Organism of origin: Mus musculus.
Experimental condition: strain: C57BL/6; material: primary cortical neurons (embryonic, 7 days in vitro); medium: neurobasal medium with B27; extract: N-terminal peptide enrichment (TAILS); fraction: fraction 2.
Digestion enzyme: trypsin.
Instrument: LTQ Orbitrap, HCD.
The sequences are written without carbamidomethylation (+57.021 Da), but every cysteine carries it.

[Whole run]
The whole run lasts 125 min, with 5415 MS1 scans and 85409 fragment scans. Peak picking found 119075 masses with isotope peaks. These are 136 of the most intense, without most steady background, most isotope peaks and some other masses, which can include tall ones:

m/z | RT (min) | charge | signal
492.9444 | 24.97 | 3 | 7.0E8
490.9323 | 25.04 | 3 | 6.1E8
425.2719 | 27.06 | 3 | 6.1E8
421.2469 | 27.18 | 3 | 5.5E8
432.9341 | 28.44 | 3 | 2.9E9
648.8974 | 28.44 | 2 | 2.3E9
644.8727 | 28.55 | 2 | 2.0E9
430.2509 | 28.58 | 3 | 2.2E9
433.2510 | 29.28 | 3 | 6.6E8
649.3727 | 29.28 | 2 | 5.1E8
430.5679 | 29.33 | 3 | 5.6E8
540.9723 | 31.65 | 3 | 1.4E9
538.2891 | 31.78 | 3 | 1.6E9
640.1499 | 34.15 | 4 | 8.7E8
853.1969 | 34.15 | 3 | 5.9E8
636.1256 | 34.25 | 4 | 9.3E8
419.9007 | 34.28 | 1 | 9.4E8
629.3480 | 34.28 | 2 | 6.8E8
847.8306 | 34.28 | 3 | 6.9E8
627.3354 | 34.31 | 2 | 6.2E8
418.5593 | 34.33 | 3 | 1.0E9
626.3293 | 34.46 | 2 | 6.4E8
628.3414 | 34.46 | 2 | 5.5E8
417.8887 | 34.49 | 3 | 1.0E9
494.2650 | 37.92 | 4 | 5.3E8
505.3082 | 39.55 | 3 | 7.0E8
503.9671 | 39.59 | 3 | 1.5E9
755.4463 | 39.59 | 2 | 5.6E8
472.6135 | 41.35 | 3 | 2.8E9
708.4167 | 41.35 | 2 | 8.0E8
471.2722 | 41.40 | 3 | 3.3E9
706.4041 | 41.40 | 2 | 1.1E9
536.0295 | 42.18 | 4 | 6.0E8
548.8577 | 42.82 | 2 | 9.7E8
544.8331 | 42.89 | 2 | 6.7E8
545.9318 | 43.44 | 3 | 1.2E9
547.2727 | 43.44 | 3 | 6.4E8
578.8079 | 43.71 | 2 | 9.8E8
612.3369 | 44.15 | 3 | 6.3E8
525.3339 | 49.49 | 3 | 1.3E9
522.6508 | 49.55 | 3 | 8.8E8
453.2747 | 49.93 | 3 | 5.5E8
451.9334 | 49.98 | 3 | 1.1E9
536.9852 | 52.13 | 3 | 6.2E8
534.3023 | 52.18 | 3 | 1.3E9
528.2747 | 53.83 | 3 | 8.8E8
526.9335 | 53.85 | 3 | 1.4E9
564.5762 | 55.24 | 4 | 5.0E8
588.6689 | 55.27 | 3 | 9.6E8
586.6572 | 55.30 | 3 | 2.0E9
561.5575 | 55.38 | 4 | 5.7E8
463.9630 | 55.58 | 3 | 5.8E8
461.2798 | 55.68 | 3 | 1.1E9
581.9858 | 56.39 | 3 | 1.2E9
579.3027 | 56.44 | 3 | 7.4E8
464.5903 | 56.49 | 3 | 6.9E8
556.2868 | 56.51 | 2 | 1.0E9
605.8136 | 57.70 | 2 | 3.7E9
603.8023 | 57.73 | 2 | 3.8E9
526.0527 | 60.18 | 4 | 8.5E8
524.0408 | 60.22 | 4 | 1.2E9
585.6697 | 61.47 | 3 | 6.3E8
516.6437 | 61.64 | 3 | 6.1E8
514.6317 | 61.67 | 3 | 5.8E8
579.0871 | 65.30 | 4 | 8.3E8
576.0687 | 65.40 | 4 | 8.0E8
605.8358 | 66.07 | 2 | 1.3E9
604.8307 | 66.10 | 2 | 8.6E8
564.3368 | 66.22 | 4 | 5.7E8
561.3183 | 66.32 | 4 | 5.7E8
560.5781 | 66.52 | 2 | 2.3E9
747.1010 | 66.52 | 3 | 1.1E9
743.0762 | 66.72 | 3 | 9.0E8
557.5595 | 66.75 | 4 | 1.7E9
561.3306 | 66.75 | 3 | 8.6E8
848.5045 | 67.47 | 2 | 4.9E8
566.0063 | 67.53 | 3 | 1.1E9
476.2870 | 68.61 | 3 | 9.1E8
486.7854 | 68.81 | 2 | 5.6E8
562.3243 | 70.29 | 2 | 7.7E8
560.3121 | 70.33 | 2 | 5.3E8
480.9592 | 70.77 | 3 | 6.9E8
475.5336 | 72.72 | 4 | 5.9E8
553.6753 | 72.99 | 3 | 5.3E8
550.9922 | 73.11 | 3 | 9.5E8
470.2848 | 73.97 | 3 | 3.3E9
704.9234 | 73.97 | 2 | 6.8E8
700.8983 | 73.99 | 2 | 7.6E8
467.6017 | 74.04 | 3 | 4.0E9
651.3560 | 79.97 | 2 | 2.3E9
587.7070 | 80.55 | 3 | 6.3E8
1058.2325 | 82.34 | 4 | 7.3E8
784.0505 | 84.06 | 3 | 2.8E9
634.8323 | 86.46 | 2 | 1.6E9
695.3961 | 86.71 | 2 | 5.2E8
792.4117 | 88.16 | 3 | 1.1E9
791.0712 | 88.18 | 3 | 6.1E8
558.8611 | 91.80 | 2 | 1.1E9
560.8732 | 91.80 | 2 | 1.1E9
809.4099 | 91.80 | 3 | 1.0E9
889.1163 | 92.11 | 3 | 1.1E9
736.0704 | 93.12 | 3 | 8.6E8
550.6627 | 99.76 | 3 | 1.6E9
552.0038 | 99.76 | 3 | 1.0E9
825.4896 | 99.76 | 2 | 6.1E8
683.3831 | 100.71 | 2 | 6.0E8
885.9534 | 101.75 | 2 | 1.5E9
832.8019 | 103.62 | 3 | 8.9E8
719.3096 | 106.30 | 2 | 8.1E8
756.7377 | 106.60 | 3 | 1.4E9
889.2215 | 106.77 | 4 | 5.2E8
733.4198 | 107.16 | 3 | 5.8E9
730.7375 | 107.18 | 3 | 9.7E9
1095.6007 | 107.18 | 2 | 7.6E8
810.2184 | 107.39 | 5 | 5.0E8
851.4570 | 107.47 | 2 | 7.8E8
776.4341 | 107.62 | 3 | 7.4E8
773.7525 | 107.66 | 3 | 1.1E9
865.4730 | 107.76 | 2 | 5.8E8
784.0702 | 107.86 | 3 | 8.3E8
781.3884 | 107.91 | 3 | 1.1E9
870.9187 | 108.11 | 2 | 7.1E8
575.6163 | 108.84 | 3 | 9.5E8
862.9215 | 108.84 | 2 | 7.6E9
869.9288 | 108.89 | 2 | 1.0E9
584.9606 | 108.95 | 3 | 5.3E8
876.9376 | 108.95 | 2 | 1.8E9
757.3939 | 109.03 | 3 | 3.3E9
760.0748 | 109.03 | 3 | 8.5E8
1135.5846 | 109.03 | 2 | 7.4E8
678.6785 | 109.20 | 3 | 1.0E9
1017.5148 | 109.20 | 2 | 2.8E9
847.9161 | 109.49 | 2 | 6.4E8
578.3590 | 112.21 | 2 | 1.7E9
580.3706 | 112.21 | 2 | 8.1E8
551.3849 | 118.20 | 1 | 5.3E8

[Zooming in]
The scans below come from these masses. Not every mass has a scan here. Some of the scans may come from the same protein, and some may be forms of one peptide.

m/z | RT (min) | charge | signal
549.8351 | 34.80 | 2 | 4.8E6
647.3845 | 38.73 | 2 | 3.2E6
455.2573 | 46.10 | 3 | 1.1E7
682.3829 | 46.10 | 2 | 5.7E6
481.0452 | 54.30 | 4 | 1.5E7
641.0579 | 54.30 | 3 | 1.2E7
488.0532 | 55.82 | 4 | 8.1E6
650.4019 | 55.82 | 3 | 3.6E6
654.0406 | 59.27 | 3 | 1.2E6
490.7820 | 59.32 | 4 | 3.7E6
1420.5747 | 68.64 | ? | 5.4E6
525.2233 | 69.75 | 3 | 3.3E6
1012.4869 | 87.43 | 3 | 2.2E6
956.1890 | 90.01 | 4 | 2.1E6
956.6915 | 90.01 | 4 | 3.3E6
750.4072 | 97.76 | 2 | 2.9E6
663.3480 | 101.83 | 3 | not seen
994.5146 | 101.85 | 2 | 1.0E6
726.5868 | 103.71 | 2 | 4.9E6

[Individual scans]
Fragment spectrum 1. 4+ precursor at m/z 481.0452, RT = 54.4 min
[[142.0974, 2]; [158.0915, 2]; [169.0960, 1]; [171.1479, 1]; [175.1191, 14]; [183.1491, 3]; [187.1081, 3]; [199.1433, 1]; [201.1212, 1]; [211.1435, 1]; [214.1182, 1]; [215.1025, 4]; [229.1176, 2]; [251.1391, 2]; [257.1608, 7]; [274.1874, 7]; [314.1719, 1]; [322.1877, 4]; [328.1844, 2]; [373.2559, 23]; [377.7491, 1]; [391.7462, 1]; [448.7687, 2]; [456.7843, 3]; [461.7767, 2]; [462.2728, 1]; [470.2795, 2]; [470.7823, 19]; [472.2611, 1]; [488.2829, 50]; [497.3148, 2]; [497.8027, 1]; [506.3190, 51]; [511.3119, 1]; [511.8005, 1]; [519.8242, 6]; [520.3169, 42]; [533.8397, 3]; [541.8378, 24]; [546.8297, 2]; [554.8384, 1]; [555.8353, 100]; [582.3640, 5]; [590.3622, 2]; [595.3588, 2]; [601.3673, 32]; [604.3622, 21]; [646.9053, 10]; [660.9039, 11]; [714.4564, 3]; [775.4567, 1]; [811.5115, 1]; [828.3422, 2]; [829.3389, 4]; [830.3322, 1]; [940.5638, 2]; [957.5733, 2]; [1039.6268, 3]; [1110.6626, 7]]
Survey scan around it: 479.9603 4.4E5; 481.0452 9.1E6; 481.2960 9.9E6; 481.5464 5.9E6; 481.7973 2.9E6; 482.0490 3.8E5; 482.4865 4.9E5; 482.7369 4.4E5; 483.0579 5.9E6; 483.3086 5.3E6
ID: VNAAK[Dimethyl]NK[Dimethyl]TGVAPIIDVVR
Conf.: good
Next best: none
Fragment annotation: {"y1-NH3": 158.0915, "AP internal": 169.0960, "VV-CO internal": 171.1479, "y1": 175.1191, "PI-CO internal": 183.1491, "DV-CO internal": 187.1081, "VV internal": 199.1433, "PI internal": 211.1435, "b2": 214.1182, "DV internal": 215.1025, "ID internal": 229.1176, "a3": 257.1608, "y2": 274.1874, "DVV internal": 314.1719, "IDV internal": 328.1844, "y3": 373.2559, "b7^2": 391.7462, "b9-H2O^2": 461.7767, "b9-NH3^2": 462.2728, "b9^2": 470.7823, "y4": 488.2829, "b10-H2O^2": 511.3119, "b10-NH3^2": 511.8005, "y10^2": 519.8242, "b10^2": 520.3169, "b11-H2O^2": 546.8297, "b11^2": 555.8353, "b12-H2O^2": 595.3588, "y5": 601.3673, "b12^2": 604.3622, "b13^2": 660.9039, "y6": 714.4564, "y7": 811.5115, "b9": 940.5638, "b10": 1039.6268, "b11": 1110.6626}

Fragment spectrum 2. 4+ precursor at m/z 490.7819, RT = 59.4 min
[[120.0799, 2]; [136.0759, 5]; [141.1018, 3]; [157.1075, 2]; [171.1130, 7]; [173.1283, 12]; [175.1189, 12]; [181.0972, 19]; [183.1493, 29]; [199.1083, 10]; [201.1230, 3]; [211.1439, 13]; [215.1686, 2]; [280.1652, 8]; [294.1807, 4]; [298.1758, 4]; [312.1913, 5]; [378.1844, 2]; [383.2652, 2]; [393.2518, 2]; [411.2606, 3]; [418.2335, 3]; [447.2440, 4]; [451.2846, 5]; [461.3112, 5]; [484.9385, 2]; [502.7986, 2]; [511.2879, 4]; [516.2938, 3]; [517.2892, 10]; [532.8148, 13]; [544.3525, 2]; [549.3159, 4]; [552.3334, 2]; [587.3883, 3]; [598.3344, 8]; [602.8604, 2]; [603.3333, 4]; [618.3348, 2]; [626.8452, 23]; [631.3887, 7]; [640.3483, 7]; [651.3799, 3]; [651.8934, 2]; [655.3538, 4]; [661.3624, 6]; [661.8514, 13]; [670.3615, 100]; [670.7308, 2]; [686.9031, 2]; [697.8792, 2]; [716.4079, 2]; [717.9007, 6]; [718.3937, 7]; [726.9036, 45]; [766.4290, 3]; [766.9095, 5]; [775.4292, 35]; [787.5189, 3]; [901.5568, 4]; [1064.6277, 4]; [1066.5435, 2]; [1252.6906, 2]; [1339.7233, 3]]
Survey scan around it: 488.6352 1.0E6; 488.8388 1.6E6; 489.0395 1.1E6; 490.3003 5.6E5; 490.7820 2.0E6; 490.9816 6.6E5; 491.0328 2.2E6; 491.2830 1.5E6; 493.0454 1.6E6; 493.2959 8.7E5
ID: LPTVPLSGMYNK[Dimethyl]SGGK[Dimethyl]VR
Conf.: good
Next best: none
Fragment annotation: {"imm Y": 136.0759, "y1-H2O": 157.1075, "PT-CO internal": 171.1130, "TV-CO internal": 173.1283, "y1": 175.1189, "PT-H2O internal": 181.0972, "a2": 183.1493, "PT internal": 199.1083, "TV internal": 201.1230, "b2": 211.1439, "PTV-H2O internal": 280.1652, "b3-H2O": 294.1807, "PTV internal": 298.1758, "b3": 312.1913, "a4": 383.2652, "b4-H2O": 393.2518, "b4": 411.2606, "y11^3": 418.2335, "y12^3": 447.2440, "y8^2": 451.2846, "y13^3": 484.9385, "y14^3": 517.2892, "y9^2": 532.8148, "y5": 544.3525, "y10^2": 598.3344, "y11-NH3^2": 618.3348, "y11^2": 626.8452, "y6": 631.3887, "y12-H2O^2": 661.3624, "y12-NH3^2": 661.8514, "y12^2": 670.3615, "y13-H2O^2": 717.9007, "y13-NH3^2": 718.3937, "y13^2": 726.9036, "y14-H2O^2": 766.4290, "y14-NH3^2": 766.9095, "y14^2": 775.4292, "y7": 787.5189, "y8": 901.5568, "y9": 1064.6277, "y11": 1252.6906, "y12": 1339.7233}

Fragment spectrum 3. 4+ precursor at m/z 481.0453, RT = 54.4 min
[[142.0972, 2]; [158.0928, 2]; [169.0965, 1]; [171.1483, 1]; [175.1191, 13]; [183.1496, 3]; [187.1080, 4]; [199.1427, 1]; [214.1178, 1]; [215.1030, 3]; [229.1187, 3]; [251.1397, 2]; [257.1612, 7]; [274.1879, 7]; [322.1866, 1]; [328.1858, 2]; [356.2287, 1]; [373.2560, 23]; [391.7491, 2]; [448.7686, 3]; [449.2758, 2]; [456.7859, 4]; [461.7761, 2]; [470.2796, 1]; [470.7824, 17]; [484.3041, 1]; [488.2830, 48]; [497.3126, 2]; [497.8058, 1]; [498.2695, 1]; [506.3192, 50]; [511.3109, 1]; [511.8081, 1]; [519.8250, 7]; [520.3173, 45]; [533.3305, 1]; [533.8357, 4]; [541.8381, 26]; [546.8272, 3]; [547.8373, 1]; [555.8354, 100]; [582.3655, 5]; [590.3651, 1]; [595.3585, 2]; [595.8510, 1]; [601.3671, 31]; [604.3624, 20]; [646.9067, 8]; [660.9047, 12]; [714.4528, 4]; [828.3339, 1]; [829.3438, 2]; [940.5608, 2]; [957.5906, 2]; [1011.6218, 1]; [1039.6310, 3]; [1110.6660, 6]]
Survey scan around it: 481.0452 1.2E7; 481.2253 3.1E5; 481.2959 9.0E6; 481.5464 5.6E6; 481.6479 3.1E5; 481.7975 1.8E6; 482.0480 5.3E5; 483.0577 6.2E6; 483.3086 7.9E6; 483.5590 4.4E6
The same precursor as scan 1 and at about the same time. Recurring here: scan 1's b13^2, y1, y2, y3, y4, y5, y6 and y10^2.
ID: VNAAK[Dimethyl]NK[Dimethyl]TGVAPIIDVVR
Conf.: good
Next best: none
Fragment annotation: {"y1-NH3": 158.0928, "AP internal": 169.0965, "VV-CO internal": 171.1483, "y1": 175.1191, "DV-CO internal": 187.1080, "VV internal": 199.1427, "b2": 214.1178, "DV internal": 215.1030, "ID internal": 229.1187, "a3": 257.1612, "y2": 274.1879, "IDV internal": 328.1858, "y3-NH3": 356.2287, "y3": 373.2560, "b7^2": 391.7491, "b9-H2O^2": 461.7761, "b9^2": 470.7824, "y4": 488.2830, "b10-H2O^2": 511.3109, "b10-NH3^2": 511.8081, "y10^2": 519.8250, "b10^2": 520.3173, "b11-H2O^2": 546.8272, "b11^2": 555.8354, "b12-H2O^2": 595.3585, "b12-NH3^2": 595.8510, "y5": 601.3671, "b12^2": 604.3624, "b13^2": 660.9047, "y6": 714.4528, "b9": 940.5608, "b10": 1039.6310, "b11": 1110.6660}

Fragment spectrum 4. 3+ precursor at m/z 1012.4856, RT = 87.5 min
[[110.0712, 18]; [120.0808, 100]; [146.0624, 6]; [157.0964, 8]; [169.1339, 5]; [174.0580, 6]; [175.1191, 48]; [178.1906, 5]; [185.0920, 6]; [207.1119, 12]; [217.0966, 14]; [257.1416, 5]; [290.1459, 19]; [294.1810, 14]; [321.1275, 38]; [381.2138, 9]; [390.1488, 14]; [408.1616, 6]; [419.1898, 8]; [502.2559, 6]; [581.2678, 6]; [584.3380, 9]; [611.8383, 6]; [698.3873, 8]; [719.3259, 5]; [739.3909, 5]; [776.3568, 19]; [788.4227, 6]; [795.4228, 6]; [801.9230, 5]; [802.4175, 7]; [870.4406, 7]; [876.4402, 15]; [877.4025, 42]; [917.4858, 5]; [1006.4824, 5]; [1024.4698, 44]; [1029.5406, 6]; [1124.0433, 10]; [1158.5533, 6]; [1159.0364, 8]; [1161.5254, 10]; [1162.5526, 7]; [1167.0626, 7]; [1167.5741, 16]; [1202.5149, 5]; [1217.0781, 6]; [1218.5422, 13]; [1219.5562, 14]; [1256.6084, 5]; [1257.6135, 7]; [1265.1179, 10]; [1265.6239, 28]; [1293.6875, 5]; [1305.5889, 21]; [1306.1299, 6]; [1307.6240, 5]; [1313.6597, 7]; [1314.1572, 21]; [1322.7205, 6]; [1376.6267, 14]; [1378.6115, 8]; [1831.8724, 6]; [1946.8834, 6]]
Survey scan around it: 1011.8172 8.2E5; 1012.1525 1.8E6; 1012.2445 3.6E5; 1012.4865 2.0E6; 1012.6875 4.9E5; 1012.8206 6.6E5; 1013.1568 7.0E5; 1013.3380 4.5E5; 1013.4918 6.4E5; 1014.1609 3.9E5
ID: [Dimethyl]-M[Oxidation]FSPPVSSGK[Dimethyl]NGPTSLASGHFTGSNVEDR
Conf.: good
Next best: none
Fragment annotation: {"imm H": 110.0712, "imm F": 120.0808, "SP-CO internal": 157.0964, "y1": 175.1191, "SP internal": 185.0920, "y2": 290.1459, "PPV internal": 294.1810, "SPPV internal": 381.2138, "y3": 419.1898, "y10^2": 581.2678, "PVSSGK[Dimethyl] internal": 584.3380, "y6": 719.3259, "y7": 776.3568, "b9-CH4SO": 870.4406, "b8": 877.4025, "b20^2": 1006.4824, "y9": 1024.4698, "y23-NH3^2": 1158.5533, "y10": 1161.5254, "y23^2": 1167.0626, "y23^2 M+1": 1167.5741, "y11": 1218.5422, "y11 M+1": 1219.5562, "y25-NH3^2": 1256.6084, "y25^2": 1265.1179, "y25^2 M+1": 1265.6239, "y12": 1305.5889, "y26^2": 1313.6597, "y13": 1376.6267, "y18": 1831.8724}

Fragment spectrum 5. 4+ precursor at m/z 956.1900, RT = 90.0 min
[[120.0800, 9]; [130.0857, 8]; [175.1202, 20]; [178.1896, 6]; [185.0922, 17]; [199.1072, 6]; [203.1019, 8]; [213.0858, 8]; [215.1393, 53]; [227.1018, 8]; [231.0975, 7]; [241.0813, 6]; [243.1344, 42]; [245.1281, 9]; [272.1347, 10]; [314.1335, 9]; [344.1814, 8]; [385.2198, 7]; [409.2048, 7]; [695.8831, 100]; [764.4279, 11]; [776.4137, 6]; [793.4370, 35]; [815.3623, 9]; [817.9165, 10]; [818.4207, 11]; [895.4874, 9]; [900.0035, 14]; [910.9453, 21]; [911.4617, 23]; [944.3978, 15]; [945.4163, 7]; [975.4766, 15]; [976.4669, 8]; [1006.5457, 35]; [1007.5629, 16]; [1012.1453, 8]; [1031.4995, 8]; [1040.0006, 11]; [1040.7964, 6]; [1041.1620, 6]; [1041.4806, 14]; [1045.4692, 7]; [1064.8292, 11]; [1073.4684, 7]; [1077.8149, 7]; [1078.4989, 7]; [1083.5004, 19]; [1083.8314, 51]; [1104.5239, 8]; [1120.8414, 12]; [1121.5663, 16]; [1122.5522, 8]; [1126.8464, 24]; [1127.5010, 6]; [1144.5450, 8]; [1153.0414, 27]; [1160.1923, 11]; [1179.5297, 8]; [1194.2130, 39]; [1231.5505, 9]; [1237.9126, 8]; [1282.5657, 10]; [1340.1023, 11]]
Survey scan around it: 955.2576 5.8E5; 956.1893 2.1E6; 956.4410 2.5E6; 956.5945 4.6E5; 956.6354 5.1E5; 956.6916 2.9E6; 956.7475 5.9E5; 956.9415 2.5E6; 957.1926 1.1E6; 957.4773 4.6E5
ID: LETTEGASAQRDEEPEEEGEEDLRDGGVPFFINR
Conf.: firm
Next best: none
Fragment annotation: {"imm F": 120.0800, "y1": 175.1202, "TT-H2O internal": 185.0922, "EP-CO internal": 199.1072, "TT internal": 203.1019, "ET-H2O internal": 213.0858, "a2": 215.1393, "EP internal": 227.1018, "ET internal": 231.0975, "b2": 243.1344, "PF internal": 245.1281, "y2-NH3": 272.1347, "b3": 344.1814, "y3-NH3": 385.2198, "y12^2": 695.8831, "y6-NH3": 776.4137, "y6": 793.4370, "y14^2": 817.9165, "y14^2 M+1": 818.4207, "y16^2": 910.9453, "y24^3": 945.4163, "y17^2": 975.4766, "y9": 1006.5457, "y18-NH3^2": 1031.4995, "y18^2": 1040.0006, "y27^3": 1040.7964, "y29^3": 1083.5004, "y29^3 M+1": 1083.8314, "y19^2": 1104.5239, "y10": 1121.5663, "b11": 1144.5450, "y20^2": 1153.0414, "y31^3": 1160.1923}

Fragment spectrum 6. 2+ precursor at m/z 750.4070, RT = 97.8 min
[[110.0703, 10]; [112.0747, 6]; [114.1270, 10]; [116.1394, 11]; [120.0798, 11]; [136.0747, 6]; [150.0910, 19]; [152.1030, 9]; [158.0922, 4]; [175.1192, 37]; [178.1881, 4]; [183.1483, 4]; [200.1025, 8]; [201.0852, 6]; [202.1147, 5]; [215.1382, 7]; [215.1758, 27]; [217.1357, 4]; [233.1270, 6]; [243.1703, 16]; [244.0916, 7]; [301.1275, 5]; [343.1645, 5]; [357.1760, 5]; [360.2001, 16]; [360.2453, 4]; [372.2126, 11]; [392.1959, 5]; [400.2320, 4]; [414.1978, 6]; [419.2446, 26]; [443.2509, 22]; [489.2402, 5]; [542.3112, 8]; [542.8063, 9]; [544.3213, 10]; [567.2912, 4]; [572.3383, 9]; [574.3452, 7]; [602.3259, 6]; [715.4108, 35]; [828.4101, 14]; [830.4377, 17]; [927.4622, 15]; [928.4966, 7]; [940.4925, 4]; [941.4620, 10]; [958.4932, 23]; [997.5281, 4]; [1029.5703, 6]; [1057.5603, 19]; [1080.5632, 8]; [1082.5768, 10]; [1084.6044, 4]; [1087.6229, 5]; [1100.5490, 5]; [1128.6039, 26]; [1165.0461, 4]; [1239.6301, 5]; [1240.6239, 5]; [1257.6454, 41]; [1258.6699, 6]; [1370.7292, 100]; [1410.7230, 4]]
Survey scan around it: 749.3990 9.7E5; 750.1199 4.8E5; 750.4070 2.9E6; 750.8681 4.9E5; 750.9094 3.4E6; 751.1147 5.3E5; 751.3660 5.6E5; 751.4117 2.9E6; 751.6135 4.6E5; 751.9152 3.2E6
ID: [Dimethyl]-TLEAVQDLLEQGR
Conf.: good
Next best: none
Fragment annotation: {"y1-NH3": 158.0922, "y1": 175.1192, "EA internal": 201.0852, "a2": 215.1758, "b2": 243.1703, "QD internal": 244.0916, "VQD internal": 343.1645, "QDL internal": 357.1760, "y3": 360.2001, "b3": 372.2126, "AVQD internal": 414.1978, "b4": 443.2509, "y4": 489.2402, "y5": 602.3259, "y6": 715.4108, "y7": 830.4377, "y8-H2O": 940.4925, "y8-NH3": 941.4620, "y8": 958.4932, "y9": 1057.5603, "y10": 1128.6039, "y11-H2O": 1239.6301, "y11-NH3": 1240.6239, "y11": 1257.6454, "y12": 1370.7292}

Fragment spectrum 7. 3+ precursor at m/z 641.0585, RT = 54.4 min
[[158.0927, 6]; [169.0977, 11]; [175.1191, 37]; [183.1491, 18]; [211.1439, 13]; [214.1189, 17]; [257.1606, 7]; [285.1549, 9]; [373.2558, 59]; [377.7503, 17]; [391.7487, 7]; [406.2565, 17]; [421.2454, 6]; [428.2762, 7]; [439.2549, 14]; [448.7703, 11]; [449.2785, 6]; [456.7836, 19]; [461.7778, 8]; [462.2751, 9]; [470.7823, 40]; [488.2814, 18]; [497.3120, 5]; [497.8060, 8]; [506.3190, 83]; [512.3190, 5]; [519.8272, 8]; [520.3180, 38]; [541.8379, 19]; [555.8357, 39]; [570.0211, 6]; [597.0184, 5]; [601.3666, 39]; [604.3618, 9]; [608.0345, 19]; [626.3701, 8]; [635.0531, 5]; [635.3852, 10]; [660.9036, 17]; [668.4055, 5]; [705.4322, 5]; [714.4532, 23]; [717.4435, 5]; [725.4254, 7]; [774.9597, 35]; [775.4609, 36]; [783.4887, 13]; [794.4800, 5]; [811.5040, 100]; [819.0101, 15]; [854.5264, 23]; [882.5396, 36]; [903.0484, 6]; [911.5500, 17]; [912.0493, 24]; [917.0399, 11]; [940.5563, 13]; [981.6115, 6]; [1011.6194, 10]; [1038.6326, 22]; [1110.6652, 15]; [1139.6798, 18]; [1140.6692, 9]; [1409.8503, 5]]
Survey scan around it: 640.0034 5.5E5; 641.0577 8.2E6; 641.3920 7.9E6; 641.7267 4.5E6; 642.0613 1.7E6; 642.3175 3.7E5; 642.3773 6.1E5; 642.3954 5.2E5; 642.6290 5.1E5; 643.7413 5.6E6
The same neutral mass as scan 3, in a different charge state and at about the same time. The peaks in common include scan 3's b11^2, b12^2, b13^2, y1, y3, y4, y5 and y6.
ID: VNAAK[Dimethyl]NK[Dimethyl]TGVAPIIDVVR
Conf.: good
Next best: none
Fragment annotation: {"y1-NH3": 158.0927, "AP internal": 169.0977, "y1": 175.1191, "PI-CO internal": 183.1491, "PI internal": 211.1439, "b2": 214.1189, "a3": 257.1606, "b3": 285.1549, "y3": 373.2558, "b7^2": 391.7487, "y7^2": 406.2565, "PIID internal": 439.2549, "b9-H2O^2": 461.7778, "b9-H2O^2 M+1": 462.2751, "b9^2": 470.7823, "y4": 488.2814, "b5": 512.3190, "b10^2": 520.3180, "b11^2": 555.8357, "y16^3": 570.0211, "y5": 601.3666, "b12^2": 604.3618, "y17^3": 608.0345, "parent-H2O^3": 635.0531, "parent-NH3^3": 635.3852, "b13^2": 660.9036, "y13^2": 705.4322, "y6": 714.4532, "b14^2": 717.4435, "b15^2": 774.9597, "b15^2 M+1": 775.4609, "y14^2": 783.4887, "y7-NH3": 794.4800, "y7": 811.5040, "y15^2": 819.0101, "y16^2": 854.5264, "y8": 882.5396, "y17^2": 911.5500, "y17^2 M+1": 912.0493, "b9": 940.5563, "y9": 981.6115, "y10": 1038.6326, "b11": 1110.6652, "y11": 1139.6798, "y13": 1409.8503}

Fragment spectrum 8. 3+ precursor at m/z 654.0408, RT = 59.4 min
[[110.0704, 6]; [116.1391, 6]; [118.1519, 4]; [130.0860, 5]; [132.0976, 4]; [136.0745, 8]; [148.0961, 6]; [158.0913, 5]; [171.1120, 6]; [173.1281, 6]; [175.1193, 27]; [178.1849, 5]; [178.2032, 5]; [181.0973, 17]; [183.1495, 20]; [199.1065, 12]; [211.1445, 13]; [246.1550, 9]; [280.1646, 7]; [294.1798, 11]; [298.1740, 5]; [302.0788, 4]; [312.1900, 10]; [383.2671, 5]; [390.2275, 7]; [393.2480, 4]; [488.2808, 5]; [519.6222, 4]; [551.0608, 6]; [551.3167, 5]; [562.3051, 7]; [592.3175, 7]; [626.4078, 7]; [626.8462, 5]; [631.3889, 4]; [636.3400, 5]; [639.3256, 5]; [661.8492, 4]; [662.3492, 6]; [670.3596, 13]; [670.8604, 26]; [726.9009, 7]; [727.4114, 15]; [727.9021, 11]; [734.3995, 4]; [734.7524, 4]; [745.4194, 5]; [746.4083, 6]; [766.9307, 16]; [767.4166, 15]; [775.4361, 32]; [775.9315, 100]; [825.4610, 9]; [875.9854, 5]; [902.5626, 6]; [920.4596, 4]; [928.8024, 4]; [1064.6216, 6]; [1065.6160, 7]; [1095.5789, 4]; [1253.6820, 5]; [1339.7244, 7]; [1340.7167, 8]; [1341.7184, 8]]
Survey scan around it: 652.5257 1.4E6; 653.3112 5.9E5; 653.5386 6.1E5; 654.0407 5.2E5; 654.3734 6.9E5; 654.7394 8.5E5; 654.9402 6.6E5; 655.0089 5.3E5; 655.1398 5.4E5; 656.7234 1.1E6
Same neutral mass as scan 2, at another charge and at about the same time. Recurring here: that scan's y1, y6, y9, y11^2, y12, y12^2, y13^2 and y14^2.
ID: LPTVPLSGMYNK[Dimethyl]SGGK[Dimethyl]VR
Conf.: good
Next best: none
Fragment annotation: {"imm Y": 136.0745, "y1-NH3": 158.0913, "y1": 175.1193, "a2": 183.1495, "b2": 211.1445, "PTV-H2O internal": 280.1646, "b3-H2O": 294.1798, "PTV internal": 298.1740, "b3": 312.1900, "b4-H2O": 393.2480, "y11^2": 626.8462, "y6": 631.3889, "y12-NH3^2": 661.8492, "y12-NH3^2 M+1": 662.3492, "y12^2": 670.3596, "y13^2": 726.9009, "y14^2": 775.4361, "y9": 1064.6216, "y9 M+1": 1065.6160, "y12": 1339.7244, "y12 M+1": 1340.7167, "y12 M+2": 1341.7184}

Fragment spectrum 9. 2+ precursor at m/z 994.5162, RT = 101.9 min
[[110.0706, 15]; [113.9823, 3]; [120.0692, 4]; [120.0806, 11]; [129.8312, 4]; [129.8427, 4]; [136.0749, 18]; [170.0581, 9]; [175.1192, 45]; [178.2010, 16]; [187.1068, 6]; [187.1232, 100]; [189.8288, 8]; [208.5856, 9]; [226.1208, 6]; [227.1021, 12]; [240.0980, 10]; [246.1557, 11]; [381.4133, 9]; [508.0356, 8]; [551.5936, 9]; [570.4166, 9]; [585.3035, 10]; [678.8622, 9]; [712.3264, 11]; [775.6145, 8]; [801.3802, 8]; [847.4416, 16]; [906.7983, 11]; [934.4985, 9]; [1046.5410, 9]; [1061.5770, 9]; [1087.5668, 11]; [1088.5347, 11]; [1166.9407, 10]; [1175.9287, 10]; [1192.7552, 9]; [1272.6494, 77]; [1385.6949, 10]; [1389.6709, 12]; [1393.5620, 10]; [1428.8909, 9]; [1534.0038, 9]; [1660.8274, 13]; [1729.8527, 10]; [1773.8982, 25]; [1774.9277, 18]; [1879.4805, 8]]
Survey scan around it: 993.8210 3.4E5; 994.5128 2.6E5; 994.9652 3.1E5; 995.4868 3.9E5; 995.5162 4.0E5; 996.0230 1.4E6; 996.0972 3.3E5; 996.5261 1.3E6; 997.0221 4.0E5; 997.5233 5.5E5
ID: [Dimethyl]-WLSTSIPEAQWQSSLAR
Conf.: good
Next best: none
Fragment annotation: {"y1": 175.1192, "a1": 187.1232, "PE internal": 227.1021, "y2": 246.1557, "b5-H2O": 585.3035, "y7": 847.4416, "y9": 1046.5410, "y11": 1272.6494, "y12": 1385.6949, "y15": 1660.8274, "y16": 1773.8982}

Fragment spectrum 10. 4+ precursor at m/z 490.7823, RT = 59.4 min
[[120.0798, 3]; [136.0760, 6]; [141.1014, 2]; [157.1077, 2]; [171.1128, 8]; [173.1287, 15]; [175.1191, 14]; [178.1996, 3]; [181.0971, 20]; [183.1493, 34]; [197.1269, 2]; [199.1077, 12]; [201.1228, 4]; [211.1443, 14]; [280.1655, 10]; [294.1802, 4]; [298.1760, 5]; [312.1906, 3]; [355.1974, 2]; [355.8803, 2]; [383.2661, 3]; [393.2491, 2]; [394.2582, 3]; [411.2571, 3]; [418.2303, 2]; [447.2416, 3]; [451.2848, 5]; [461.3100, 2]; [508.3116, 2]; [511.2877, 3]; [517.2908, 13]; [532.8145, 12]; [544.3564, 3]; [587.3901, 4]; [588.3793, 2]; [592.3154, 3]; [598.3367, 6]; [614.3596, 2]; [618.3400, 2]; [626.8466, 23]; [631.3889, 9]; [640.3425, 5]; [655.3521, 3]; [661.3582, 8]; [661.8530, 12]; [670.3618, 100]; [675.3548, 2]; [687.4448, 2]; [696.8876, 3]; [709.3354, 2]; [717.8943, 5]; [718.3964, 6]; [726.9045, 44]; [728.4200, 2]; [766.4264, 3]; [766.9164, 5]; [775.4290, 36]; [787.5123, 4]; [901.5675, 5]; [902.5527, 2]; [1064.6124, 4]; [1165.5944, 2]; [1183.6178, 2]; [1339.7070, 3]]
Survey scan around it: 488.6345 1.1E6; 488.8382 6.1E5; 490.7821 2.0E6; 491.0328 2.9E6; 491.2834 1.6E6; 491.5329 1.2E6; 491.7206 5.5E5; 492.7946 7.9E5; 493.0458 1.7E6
Same neutral mass as scan 8, at another charge and at about the same time. Shared peaks include that scan's y1, y6, y9, y11^2, y12, y12^2, y13^2 and y14^2.
ID: LPTVPLSGMYNK[Dimethyl]SGGK[Dimethyl]VR
Conf.: good
Next best: none
Fragment annotation: {"imm Y": 136.0760, "y1-H2O": 157.1077, "PT-CO internal": 171.1128, "TV-CO internal": 173.1287, "y1": 175.1191, "PT-H2O internal": 181.0971, "a2": 183.1493, "VP internal": 197.1269, "PT internal": 199.1077, "TV internal": 201.1228, "b2": 211.1443, "PTV-H2O internal": 280.1655, "b3-H2O": 294.1802, "PTV internal": 298.1760, "b3": 312.1906, "PLSG internal": 355.1974, "a4": 383.2661, "b4-H2O": 393.2491, "y7^2": 394.2582, "b4": 411.2571, "y11^3": 418.2303, "y12^3": 447.2416, "y8^2": 451.2848, "b5": 508.3116, "y14^3": 517.2908, "y9^2": 532.8145, "y5": 544.3564, "y10^2": 598.3367, "y6-NH3": 614.3596, "y11-NH3^2": 618.3400, "y11^2": 626.8466, "y6": 631.3889, "y12-H2O^2": 661.3582, "y12-NH3^2": 661.8530, "y12^2": 670.3618, "y13-H2O^2": 717.8943, "y13-NH3^2": 718.3964, "y13^2": 726.9045, "y14-H2O^2": 766.4264, "y14-NH3^2": 766.9164, "y14^2": 775.4290, "y7": 787.5123, "y8": 901.5675, "y9": 1064.6124, "y12": 1339.7070}

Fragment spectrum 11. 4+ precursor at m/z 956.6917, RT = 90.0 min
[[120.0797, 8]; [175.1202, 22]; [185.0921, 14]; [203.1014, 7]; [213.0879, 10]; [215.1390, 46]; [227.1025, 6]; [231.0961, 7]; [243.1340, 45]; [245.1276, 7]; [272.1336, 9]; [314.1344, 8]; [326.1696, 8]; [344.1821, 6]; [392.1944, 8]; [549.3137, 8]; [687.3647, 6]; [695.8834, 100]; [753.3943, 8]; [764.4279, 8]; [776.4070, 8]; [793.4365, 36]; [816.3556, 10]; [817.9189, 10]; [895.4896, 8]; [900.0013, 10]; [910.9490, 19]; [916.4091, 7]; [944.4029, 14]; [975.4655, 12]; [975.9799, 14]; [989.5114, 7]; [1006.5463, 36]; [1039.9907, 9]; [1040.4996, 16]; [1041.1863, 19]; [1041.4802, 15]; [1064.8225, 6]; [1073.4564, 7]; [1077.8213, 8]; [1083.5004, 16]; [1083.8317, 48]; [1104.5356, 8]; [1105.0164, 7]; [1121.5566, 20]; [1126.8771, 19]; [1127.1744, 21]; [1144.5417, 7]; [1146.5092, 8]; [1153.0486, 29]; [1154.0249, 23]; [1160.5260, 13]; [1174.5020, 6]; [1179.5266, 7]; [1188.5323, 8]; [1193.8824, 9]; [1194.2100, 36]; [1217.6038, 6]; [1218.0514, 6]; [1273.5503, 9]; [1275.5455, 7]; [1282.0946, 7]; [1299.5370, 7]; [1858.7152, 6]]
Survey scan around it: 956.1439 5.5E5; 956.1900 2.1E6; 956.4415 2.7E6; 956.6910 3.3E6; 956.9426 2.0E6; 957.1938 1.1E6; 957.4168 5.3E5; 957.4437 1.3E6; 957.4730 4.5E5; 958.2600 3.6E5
ID: LETTEGASAQRDEEPEEEGEEDLRDGGVPFFINR isolated at M+2
Conf.: firm
Next best: none
Fragment annotation: {"imm F": 120.0797, "y1": 175.1202, "TT-H2O internal": 185.0921, "TT internal": 203.1014, "ET-H2O internal": 213.0879, "a2": 215.1390, "EP internal": 227.1025, "ET internal": 231.0961, "b2": 243.1340, "PF internal": 245.1276, "y2-NH3": 272.1336, "b3-H2O": 326.1696, "b3": 344.1821, "PFF internal": 392.1944, "y4": 549.3137, "y12-NH3^2": 687.3647, "y12^2": 695.8834, "y13^2": 753.3943, "y6-NH3": 776.4070, "y6": 793.4365, "y14^2": 817.9189, "y16^2": 910.9490, "y17^2": 975.4655, "y9-NH3": 989.5114, "y9": 1006.5463, "y18^2": 1039.9907, "y18^2 M+1": 1040.4996, "y29^3": 1083.5004, "y29^3 M+1": 1083.8317, "y19^2": 1104.5356, "y10": 1121.5566, "b11": 1144.5417, "y20^2": 1153.0486, "y32^3": 1193.8824, "y32^3 M+1": 1194.2100, "y22-NH3^2": 1273.5503, "y22^2": 1282.0946}

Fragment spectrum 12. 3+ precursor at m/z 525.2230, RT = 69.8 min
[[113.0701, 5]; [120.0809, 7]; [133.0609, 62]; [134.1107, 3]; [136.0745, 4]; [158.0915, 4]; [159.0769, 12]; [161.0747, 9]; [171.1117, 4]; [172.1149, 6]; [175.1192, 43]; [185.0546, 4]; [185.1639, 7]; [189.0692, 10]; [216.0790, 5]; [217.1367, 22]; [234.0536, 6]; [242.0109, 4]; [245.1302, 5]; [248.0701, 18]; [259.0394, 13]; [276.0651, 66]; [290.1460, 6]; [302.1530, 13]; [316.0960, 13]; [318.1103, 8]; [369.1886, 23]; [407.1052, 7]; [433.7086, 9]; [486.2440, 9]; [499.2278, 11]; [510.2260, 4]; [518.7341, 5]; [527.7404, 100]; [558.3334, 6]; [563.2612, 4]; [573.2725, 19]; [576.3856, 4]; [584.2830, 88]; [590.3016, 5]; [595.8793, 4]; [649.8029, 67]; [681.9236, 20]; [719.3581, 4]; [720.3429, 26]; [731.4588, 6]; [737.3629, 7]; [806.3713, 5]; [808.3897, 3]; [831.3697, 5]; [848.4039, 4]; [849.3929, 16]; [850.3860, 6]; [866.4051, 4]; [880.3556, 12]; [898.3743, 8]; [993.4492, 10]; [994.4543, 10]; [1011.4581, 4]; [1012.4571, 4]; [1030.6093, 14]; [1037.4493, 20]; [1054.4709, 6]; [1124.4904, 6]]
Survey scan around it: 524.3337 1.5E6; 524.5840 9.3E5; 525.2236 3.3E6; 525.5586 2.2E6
ID: DCMLGMEFSGRDR
Conf.: firm
Next best: none
Fragment annotation: {"imm F": 120.0809, "y1-NH3": 158.0915, "GM-CO internal": 161.0747, "LG internal": 171.1117, "y1": 175.1192, "GM internal": 189.0692, "ML-CO internal": 217.1367, "ML internal": 245.1302, "a2": 248.0701, "b2": 276.0651, "y2": 290.1460, "MLG internal": 302.1530, "GME internal": 318.1103, "y6^2": 369.1886, "b3": 407.1052, "y7^2": 433.7086, "y4-NH3": 486.2440, "y8^2": 499.2278, "y9-H2O^2": 518.7341, "y9^2": 527.7404, "y5-NH3": 573.2725, "y10^2": 584.2830, "y5": 590.3016, "y11^2": 649.8029, "y6-H2O": 719.3581, "y6-NH3": 720.3429, "y6": 737.3629, "y7-H2O": 848.4039, "y7-NH3": 849.3929, "y7": 866.4051, "y9-NH3": 1037.4493, "y9": 1054.4709}

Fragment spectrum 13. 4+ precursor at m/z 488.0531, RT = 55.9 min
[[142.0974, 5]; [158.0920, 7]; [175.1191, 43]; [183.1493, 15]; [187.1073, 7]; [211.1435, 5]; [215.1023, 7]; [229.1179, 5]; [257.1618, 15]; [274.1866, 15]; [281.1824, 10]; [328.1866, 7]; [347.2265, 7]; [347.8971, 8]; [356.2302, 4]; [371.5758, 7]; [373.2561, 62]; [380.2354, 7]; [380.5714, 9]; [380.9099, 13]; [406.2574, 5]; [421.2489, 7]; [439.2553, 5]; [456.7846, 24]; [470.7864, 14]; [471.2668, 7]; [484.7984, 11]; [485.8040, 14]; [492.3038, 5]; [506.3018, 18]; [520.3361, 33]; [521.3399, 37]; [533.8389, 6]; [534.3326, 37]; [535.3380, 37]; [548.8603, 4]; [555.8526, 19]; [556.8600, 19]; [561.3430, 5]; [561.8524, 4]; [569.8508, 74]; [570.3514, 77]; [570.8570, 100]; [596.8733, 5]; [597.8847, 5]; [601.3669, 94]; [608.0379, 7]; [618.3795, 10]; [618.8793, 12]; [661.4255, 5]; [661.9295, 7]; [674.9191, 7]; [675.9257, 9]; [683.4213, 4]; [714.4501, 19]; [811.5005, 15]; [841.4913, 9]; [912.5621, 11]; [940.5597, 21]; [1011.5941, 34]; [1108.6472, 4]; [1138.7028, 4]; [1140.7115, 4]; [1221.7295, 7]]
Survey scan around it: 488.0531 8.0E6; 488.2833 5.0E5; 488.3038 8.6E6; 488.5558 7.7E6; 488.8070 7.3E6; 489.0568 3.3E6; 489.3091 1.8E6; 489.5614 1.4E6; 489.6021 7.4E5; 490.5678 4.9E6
Relative to scan 7, the neutral mass is about 28.03 Da heavier. The peaks in common include that scan's y1, y3, y5, y6, y7, y7^2 and y17^3. Shifted by that mass, divided by the ion's charge: that scan's b9^2 to 484.7984, b10^2 to 534.3326, b11 to 1138.7028, b11^2 to 569.8508, b12^2 to 618.3795.
ID: [Dimethyl]-VNAAK[Dimethyl]NK[Dimethyl]TGVAPIIDVVR
Conf.: good
Next best: none
Fragment annotation: {"y1-NH3": 158.0920, "y1": 175.1191, "PI-CO internal": 183.1493, "DV-CO internal": 187.1073, "PI internal": 211.1435, "DV internal": 215.1023, "ID internal": 229.1179, "y2-NH3": 257.1618, "y2": 274.1866, "IDV internal": 328.1866, "y3-NH3": 356.2302, "y3": 373.2561, "b11^3": 380.2354, "b11^3 M+1": 380.5714, "y7^2": 406.2574, "PIID internal": 439.2553, "b9^2": 484.7984, "b10^2": 534.3326, "b11-NH3^2": 561.3430, "b11^2": 569.8508, "y11^2": 570.3514, "y11^2 M+1": 570.8570, "y5": 601.3669, "y17^3": 608.0379, "b12^2": 618.3795, "b12^2 M+1": 618.8793, "b13^2": 674.9191, "y6": 714.4501, "y7": 811.5005, "b11": 1138.7028}

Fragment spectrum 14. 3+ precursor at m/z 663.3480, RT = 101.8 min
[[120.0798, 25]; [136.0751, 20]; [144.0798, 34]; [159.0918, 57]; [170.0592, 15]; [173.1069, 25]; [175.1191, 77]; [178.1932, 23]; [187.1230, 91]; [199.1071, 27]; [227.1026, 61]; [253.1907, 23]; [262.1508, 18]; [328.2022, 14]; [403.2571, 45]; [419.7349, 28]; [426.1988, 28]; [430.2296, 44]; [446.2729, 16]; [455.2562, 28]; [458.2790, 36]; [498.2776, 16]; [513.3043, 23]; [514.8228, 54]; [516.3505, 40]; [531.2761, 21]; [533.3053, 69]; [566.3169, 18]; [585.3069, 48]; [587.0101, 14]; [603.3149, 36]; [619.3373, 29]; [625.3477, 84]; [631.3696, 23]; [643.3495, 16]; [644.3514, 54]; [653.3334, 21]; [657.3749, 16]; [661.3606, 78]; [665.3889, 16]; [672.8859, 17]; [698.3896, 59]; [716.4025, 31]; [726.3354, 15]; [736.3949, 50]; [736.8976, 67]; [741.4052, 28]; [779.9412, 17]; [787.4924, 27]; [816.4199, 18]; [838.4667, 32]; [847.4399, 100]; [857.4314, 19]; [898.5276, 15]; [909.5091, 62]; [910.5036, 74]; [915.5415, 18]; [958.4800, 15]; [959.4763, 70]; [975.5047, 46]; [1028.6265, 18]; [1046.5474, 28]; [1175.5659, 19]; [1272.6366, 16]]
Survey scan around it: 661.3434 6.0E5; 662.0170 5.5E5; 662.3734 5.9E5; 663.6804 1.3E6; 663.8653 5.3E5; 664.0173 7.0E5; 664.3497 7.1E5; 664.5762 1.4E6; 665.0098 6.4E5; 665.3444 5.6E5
The same neutral mass as scan 9, at another charge and at about the same time. The peaks in common include that scan's y1, y7, y9 and y11.
ID: [Dimethyl]-WLSTSIPEAQWQSSLAR
Conf.: good
Next best: none
Fragment annotation: {"imm W": 159.0918, "y1": 175.1191, "a1": 187.1230, "b2": 328.2022, "PEAQ internal": 426.1988, "y4": 446.2729, "b4-H2O": 498.2776, "y5": 533.3053, "b5-H2O": 585.3069, "b5": 603.3149, "y6-H2O": 643.3495, "y6": 661.3606, "b6-H2O": 698.3896, "b6": 716.4025, "y7": 847.4399, "y8-NH3": 958.4800, "y8": 975.5047, "y9": 1046.5474, "y11": 1272.6366}

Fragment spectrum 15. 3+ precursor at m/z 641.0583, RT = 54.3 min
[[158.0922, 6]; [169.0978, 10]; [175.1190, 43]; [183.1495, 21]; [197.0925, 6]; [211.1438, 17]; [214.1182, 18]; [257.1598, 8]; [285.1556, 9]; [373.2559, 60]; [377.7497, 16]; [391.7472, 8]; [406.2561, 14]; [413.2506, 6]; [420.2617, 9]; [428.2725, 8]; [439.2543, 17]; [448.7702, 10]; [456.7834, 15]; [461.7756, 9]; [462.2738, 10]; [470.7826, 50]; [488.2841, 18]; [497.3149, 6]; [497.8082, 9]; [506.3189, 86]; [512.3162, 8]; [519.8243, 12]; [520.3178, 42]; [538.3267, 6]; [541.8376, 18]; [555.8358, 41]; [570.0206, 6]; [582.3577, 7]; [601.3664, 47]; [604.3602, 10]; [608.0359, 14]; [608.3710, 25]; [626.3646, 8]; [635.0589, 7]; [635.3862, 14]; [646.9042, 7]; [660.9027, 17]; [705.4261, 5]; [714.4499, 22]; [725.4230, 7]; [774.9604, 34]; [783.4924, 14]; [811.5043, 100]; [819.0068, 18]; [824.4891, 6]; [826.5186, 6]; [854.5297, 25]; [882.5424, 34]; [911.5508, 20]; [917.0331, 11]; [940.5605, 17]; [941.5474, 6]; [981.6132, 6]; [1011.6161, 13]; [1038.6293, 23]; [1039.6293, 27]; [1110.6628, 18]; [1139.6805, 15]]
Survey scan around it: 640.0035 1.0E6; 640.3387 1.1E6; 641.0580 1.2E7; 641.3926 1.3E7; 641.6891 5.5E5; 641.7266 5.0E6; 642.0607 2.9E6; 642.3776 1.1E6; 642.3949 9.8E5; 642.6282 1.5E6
The same precursor as scan 7 and at about the same time. Shared peaks include that scan's y11, y13^2, y14^2, y15^2, y16^2, y16^3, y17^2 and y17^3.
ID: VNAAK[Dimethyl]NK[Dimethyl]TGVAPIIDVVR
Conf.: good
Next best: none
Fragment annotation: {"y1-NH3": 158.0922, "AP internal": 169.0978, "y1": 175.1190, "PI-CO internal": 183.1495, "b2-NH3": 197.0925, "PI internal": 211.1438, "b2": 214.1182, "a3": 257.1598, "b3": 285.1556, "y3": 373.2559, "b7^2": 391.7472, "y7^2": 406.2561, "NAAK[Dimethyl] internal": 413.2506, "PIID internal": 439.2543, "b9-H2O^2": 461.7756, "b9-NH3^2": 462.2738, "b9^2": 470.7826, "y4": 488.2841, "b5": 512.3162, "y10^2": 519.8243, "b10^2": 520.3178, "PIIDV internal": 538.3267, "b11^2": 555.8358, "y16^3": 570.0206, "y5": 601.3664, "b12^2": 604.3602, "y17^3": 608.0359, "y17^3 M+1": 608.3710, "b6": 626.3646, "parent-H2O^3": 635.0589, "parent-NH3^3": 635.3862, "b13^2": 660.9027, "y13^2": 705.4261, "y6": 714.4499, "b15^2": 774.9604, "y14^2": 783.4924, "y7": 811.5043, "y15^2": 819.0068, "b16^2": 824.4891, "y16^2": 854.5297, "y8": 882.5424, "y17^2": 911.5508, "b9": 940.5605, "y9": 981.6132, "y10": 1038.6293, "b10": 1039.6293, "b11": 1110.6628, "y11": 1139.6805}

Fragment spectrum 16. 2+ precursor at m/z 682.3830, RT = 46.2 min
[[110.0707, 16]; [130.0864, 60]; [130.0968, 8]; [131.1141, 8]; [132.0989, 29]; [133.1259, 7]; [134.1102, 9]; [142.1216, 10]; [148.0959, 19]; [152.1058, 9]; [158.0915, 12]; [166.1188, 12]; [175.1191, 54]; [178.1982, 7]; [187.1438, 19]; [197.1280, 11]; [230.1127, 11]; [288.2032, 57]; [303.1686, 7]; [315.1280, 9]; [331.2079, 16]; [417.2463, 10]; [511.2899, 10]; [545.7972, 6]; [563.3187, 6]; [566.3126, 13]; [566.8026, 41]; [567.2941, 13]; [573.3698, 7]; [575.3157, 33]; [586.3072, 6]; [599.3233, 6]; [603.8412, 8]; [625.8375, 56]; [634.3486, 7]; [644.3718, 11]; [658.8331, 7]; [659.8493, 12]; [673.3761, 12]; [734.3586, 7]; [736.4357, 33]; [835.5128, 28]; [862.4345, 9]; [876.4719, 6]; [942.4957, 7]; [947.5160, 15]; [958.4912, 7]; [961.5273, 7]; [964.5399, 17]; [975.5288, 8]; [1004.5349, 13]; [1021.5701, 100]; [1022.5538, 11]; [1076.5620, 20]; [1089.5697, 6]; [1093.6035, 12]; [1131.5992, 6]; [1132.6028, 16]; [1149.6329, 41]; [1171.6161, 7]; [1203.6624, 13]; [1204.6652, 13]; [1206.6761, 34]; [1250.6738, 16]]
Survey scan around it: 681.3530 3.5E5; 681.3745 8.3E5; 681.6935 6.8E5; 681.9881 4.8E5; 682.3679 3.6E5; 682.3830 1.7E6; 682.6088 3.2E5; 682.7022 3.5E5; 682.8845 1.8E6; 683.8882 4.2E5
ID: LTQGEVYK[Dimethyl]ELR
Conf.: good
Next best: none
Fragment annotation: {"y1-NH3": 158.0915, "y1": 175.1191, "a2": 187.1438, "b2-H2O": 197.1280, "TQ internal": 230.1127, "y2": 288.2032, "QGE internal": 315.1280, "y3": 417.2463, "y8^2": 511.2899, "y9-H2O^2": 566.3126, "y9-NH3^2": 566.8026, "y4": 573.3698, "y9^2": 575.3157, "y10^2": 625.8375, "parent-H2O^2": 673.3761, "y5": 736.4357, "y6": 835.5128, "b8": 947.5160, "y7": 964.5399, "y8-NH3": 1004.5349, "y8": 1021.5701, "b9": 1076.5620, "y9-H2O": 1131.5992, "y9-NH3": 1132.6028, "y9": 1149.6329, "y10": 1250.6738}

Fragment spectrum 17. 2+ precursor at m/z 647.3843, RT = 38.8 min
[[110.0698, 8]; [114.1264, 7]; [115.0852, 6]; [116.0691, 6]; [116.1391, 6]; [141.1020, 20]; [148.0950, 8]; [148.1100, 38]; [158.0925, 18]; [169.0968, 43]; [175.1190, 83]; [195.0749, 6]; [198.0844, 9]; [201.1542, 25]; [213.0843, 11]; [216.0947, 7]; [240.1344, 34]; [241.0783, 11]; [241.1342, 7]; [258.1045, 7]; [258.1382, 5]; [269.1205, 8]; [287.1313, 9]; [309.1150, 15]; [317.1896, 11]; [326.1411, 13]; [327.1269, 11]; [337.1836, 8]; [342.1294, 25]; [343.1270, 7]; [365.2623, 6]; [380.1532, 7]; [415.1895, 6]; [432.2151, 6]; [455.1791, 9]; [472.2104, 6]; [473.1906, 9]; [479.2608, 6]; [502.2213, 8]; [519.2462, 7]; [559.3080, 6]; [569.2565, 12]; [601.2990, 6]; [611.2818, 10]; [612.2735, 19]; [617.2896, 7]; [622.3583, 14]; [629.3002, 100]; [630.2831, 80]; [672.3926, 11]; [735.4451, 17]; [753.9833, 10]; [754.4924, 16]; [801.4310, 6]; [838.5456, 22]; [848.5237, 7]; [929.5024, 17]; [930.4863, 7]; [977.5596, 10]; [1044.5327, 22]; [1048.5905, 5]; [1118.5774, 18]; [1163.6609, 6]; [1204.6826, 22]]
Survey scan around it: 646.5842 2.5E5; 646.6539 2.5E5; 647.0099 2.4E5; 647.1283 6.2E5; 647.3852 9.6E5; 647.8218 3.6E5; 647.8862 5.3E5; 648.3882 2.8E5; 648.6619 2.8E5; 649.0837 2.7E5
ID: [Dimethyl:2H(4)]-GK[Dimethyl:2H(4)]DQELLEAAR
Conf.: good
Next best: none
Fragment annotation: {"y1-NH3": 158.0925, "y1": 175.1190, "y3": 317.1896, "b3": 365.2623, "y5": 559.3080, "b5": 622.3583, "y6": 672.3926, "b6": 735.4451, "y7": 801.4310, "b7": 848.5237, "y8": 929.5024, "b8": 977.5596, "y9": 1044.5327, "b9": 1048.5905, "y10": 1204.6826}

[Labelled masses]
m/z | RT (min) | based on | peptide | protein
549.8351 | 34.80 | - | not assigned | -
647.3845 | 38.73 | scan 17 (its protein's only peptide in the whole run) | [Dimethyl:2H(4)]-GK[Dimethyl:2H(4)]DQELLEAAR | Anks1b (rests on one peptide)
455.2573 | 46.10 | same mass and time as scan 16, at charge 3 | LTQGEVYK[Dimethyl]ELR | Fasn
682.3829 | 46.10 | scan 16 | LTQGEVYK[Dimethyl]ELR | Fasn
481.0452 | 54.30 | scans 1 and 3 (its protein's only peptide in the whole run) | VNAAK[Dimethyl]NK[Dimethyl]TGVAPIIDVVR | Rpl27a (rests on one peptide)
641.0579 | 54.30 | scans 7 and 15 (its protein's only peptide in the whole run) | VNAAK[Dimethyl]NK[Dimethyl]TGVAPIIDVVR | Rpl27a (rests on one peptide)
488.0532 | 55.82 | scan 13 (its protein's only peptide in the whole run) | [Dimethyl]-VNAAK[Dimethyl]NK[Dimethyl]TGVAPIIDVVR | Rpl27a (rests on one peptide)
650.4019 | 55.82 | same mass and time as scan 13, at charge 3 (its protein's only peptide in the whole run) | [Dimethyl]-VNAAK[Dimethyl]NK[Dimethyl]TGVAPIIDVVR | Rpl27a (rests on one peptide)
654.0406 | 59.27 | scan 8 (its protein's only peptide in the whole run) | LPTVPLSGMYNK[Dimethyl]SGGK[Dimethyl]VR | Ubfd1 (rests on one peptide)
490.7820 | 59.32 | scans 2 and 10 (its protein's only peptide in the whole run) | LPTVPLSGMYNK[Dimethyl]SGGK[Dimethyl]VR | Ubfd1 (rests on one peptide)
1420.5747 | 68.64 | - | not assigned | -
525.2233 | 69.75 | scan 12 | DCMLGMEFSGRDR | Fasn
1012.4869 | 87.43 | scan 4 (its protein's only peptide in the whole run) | [Dimethyl]-M[Oxidation]FSPPVSSGK[Dimethyl]NGPTSLASGHFTGSNVEDR | Tcf4 (rests on one peptide)
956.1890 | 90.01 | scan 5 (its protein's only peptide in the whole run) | LETTEGASAQRDEEPEEEGEEDLRDGGVPFFINR | Vash1 (rests on one peptide)
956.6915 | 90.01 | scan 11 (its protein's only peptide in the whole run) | LETTEGASAQRDEEPEEEGEEDLRDGGVPFFINR isolated at M+2 | Vash1 (rests on one peptide)
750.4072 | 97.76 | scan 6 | [Dimethyl]-TLEAVQDLLEQGR | Fasn
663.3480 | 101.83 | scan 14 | [Dimethyl]-WLSTSIPEAQWQSSLAR | Fasn
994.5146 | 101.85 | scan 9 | [Dimethyl]-WLSTSIPEAQWQSSLAR | Fasn
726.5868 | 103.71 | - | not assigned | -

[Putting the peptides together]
- Scans 6, 9, 12, 14 and 16: 4 peptides of Fatty acid synthase (Fasn, P19096). These scans cover residues 430-442, 712-728, 986-996 and 1589-1601 of its 2504 residues.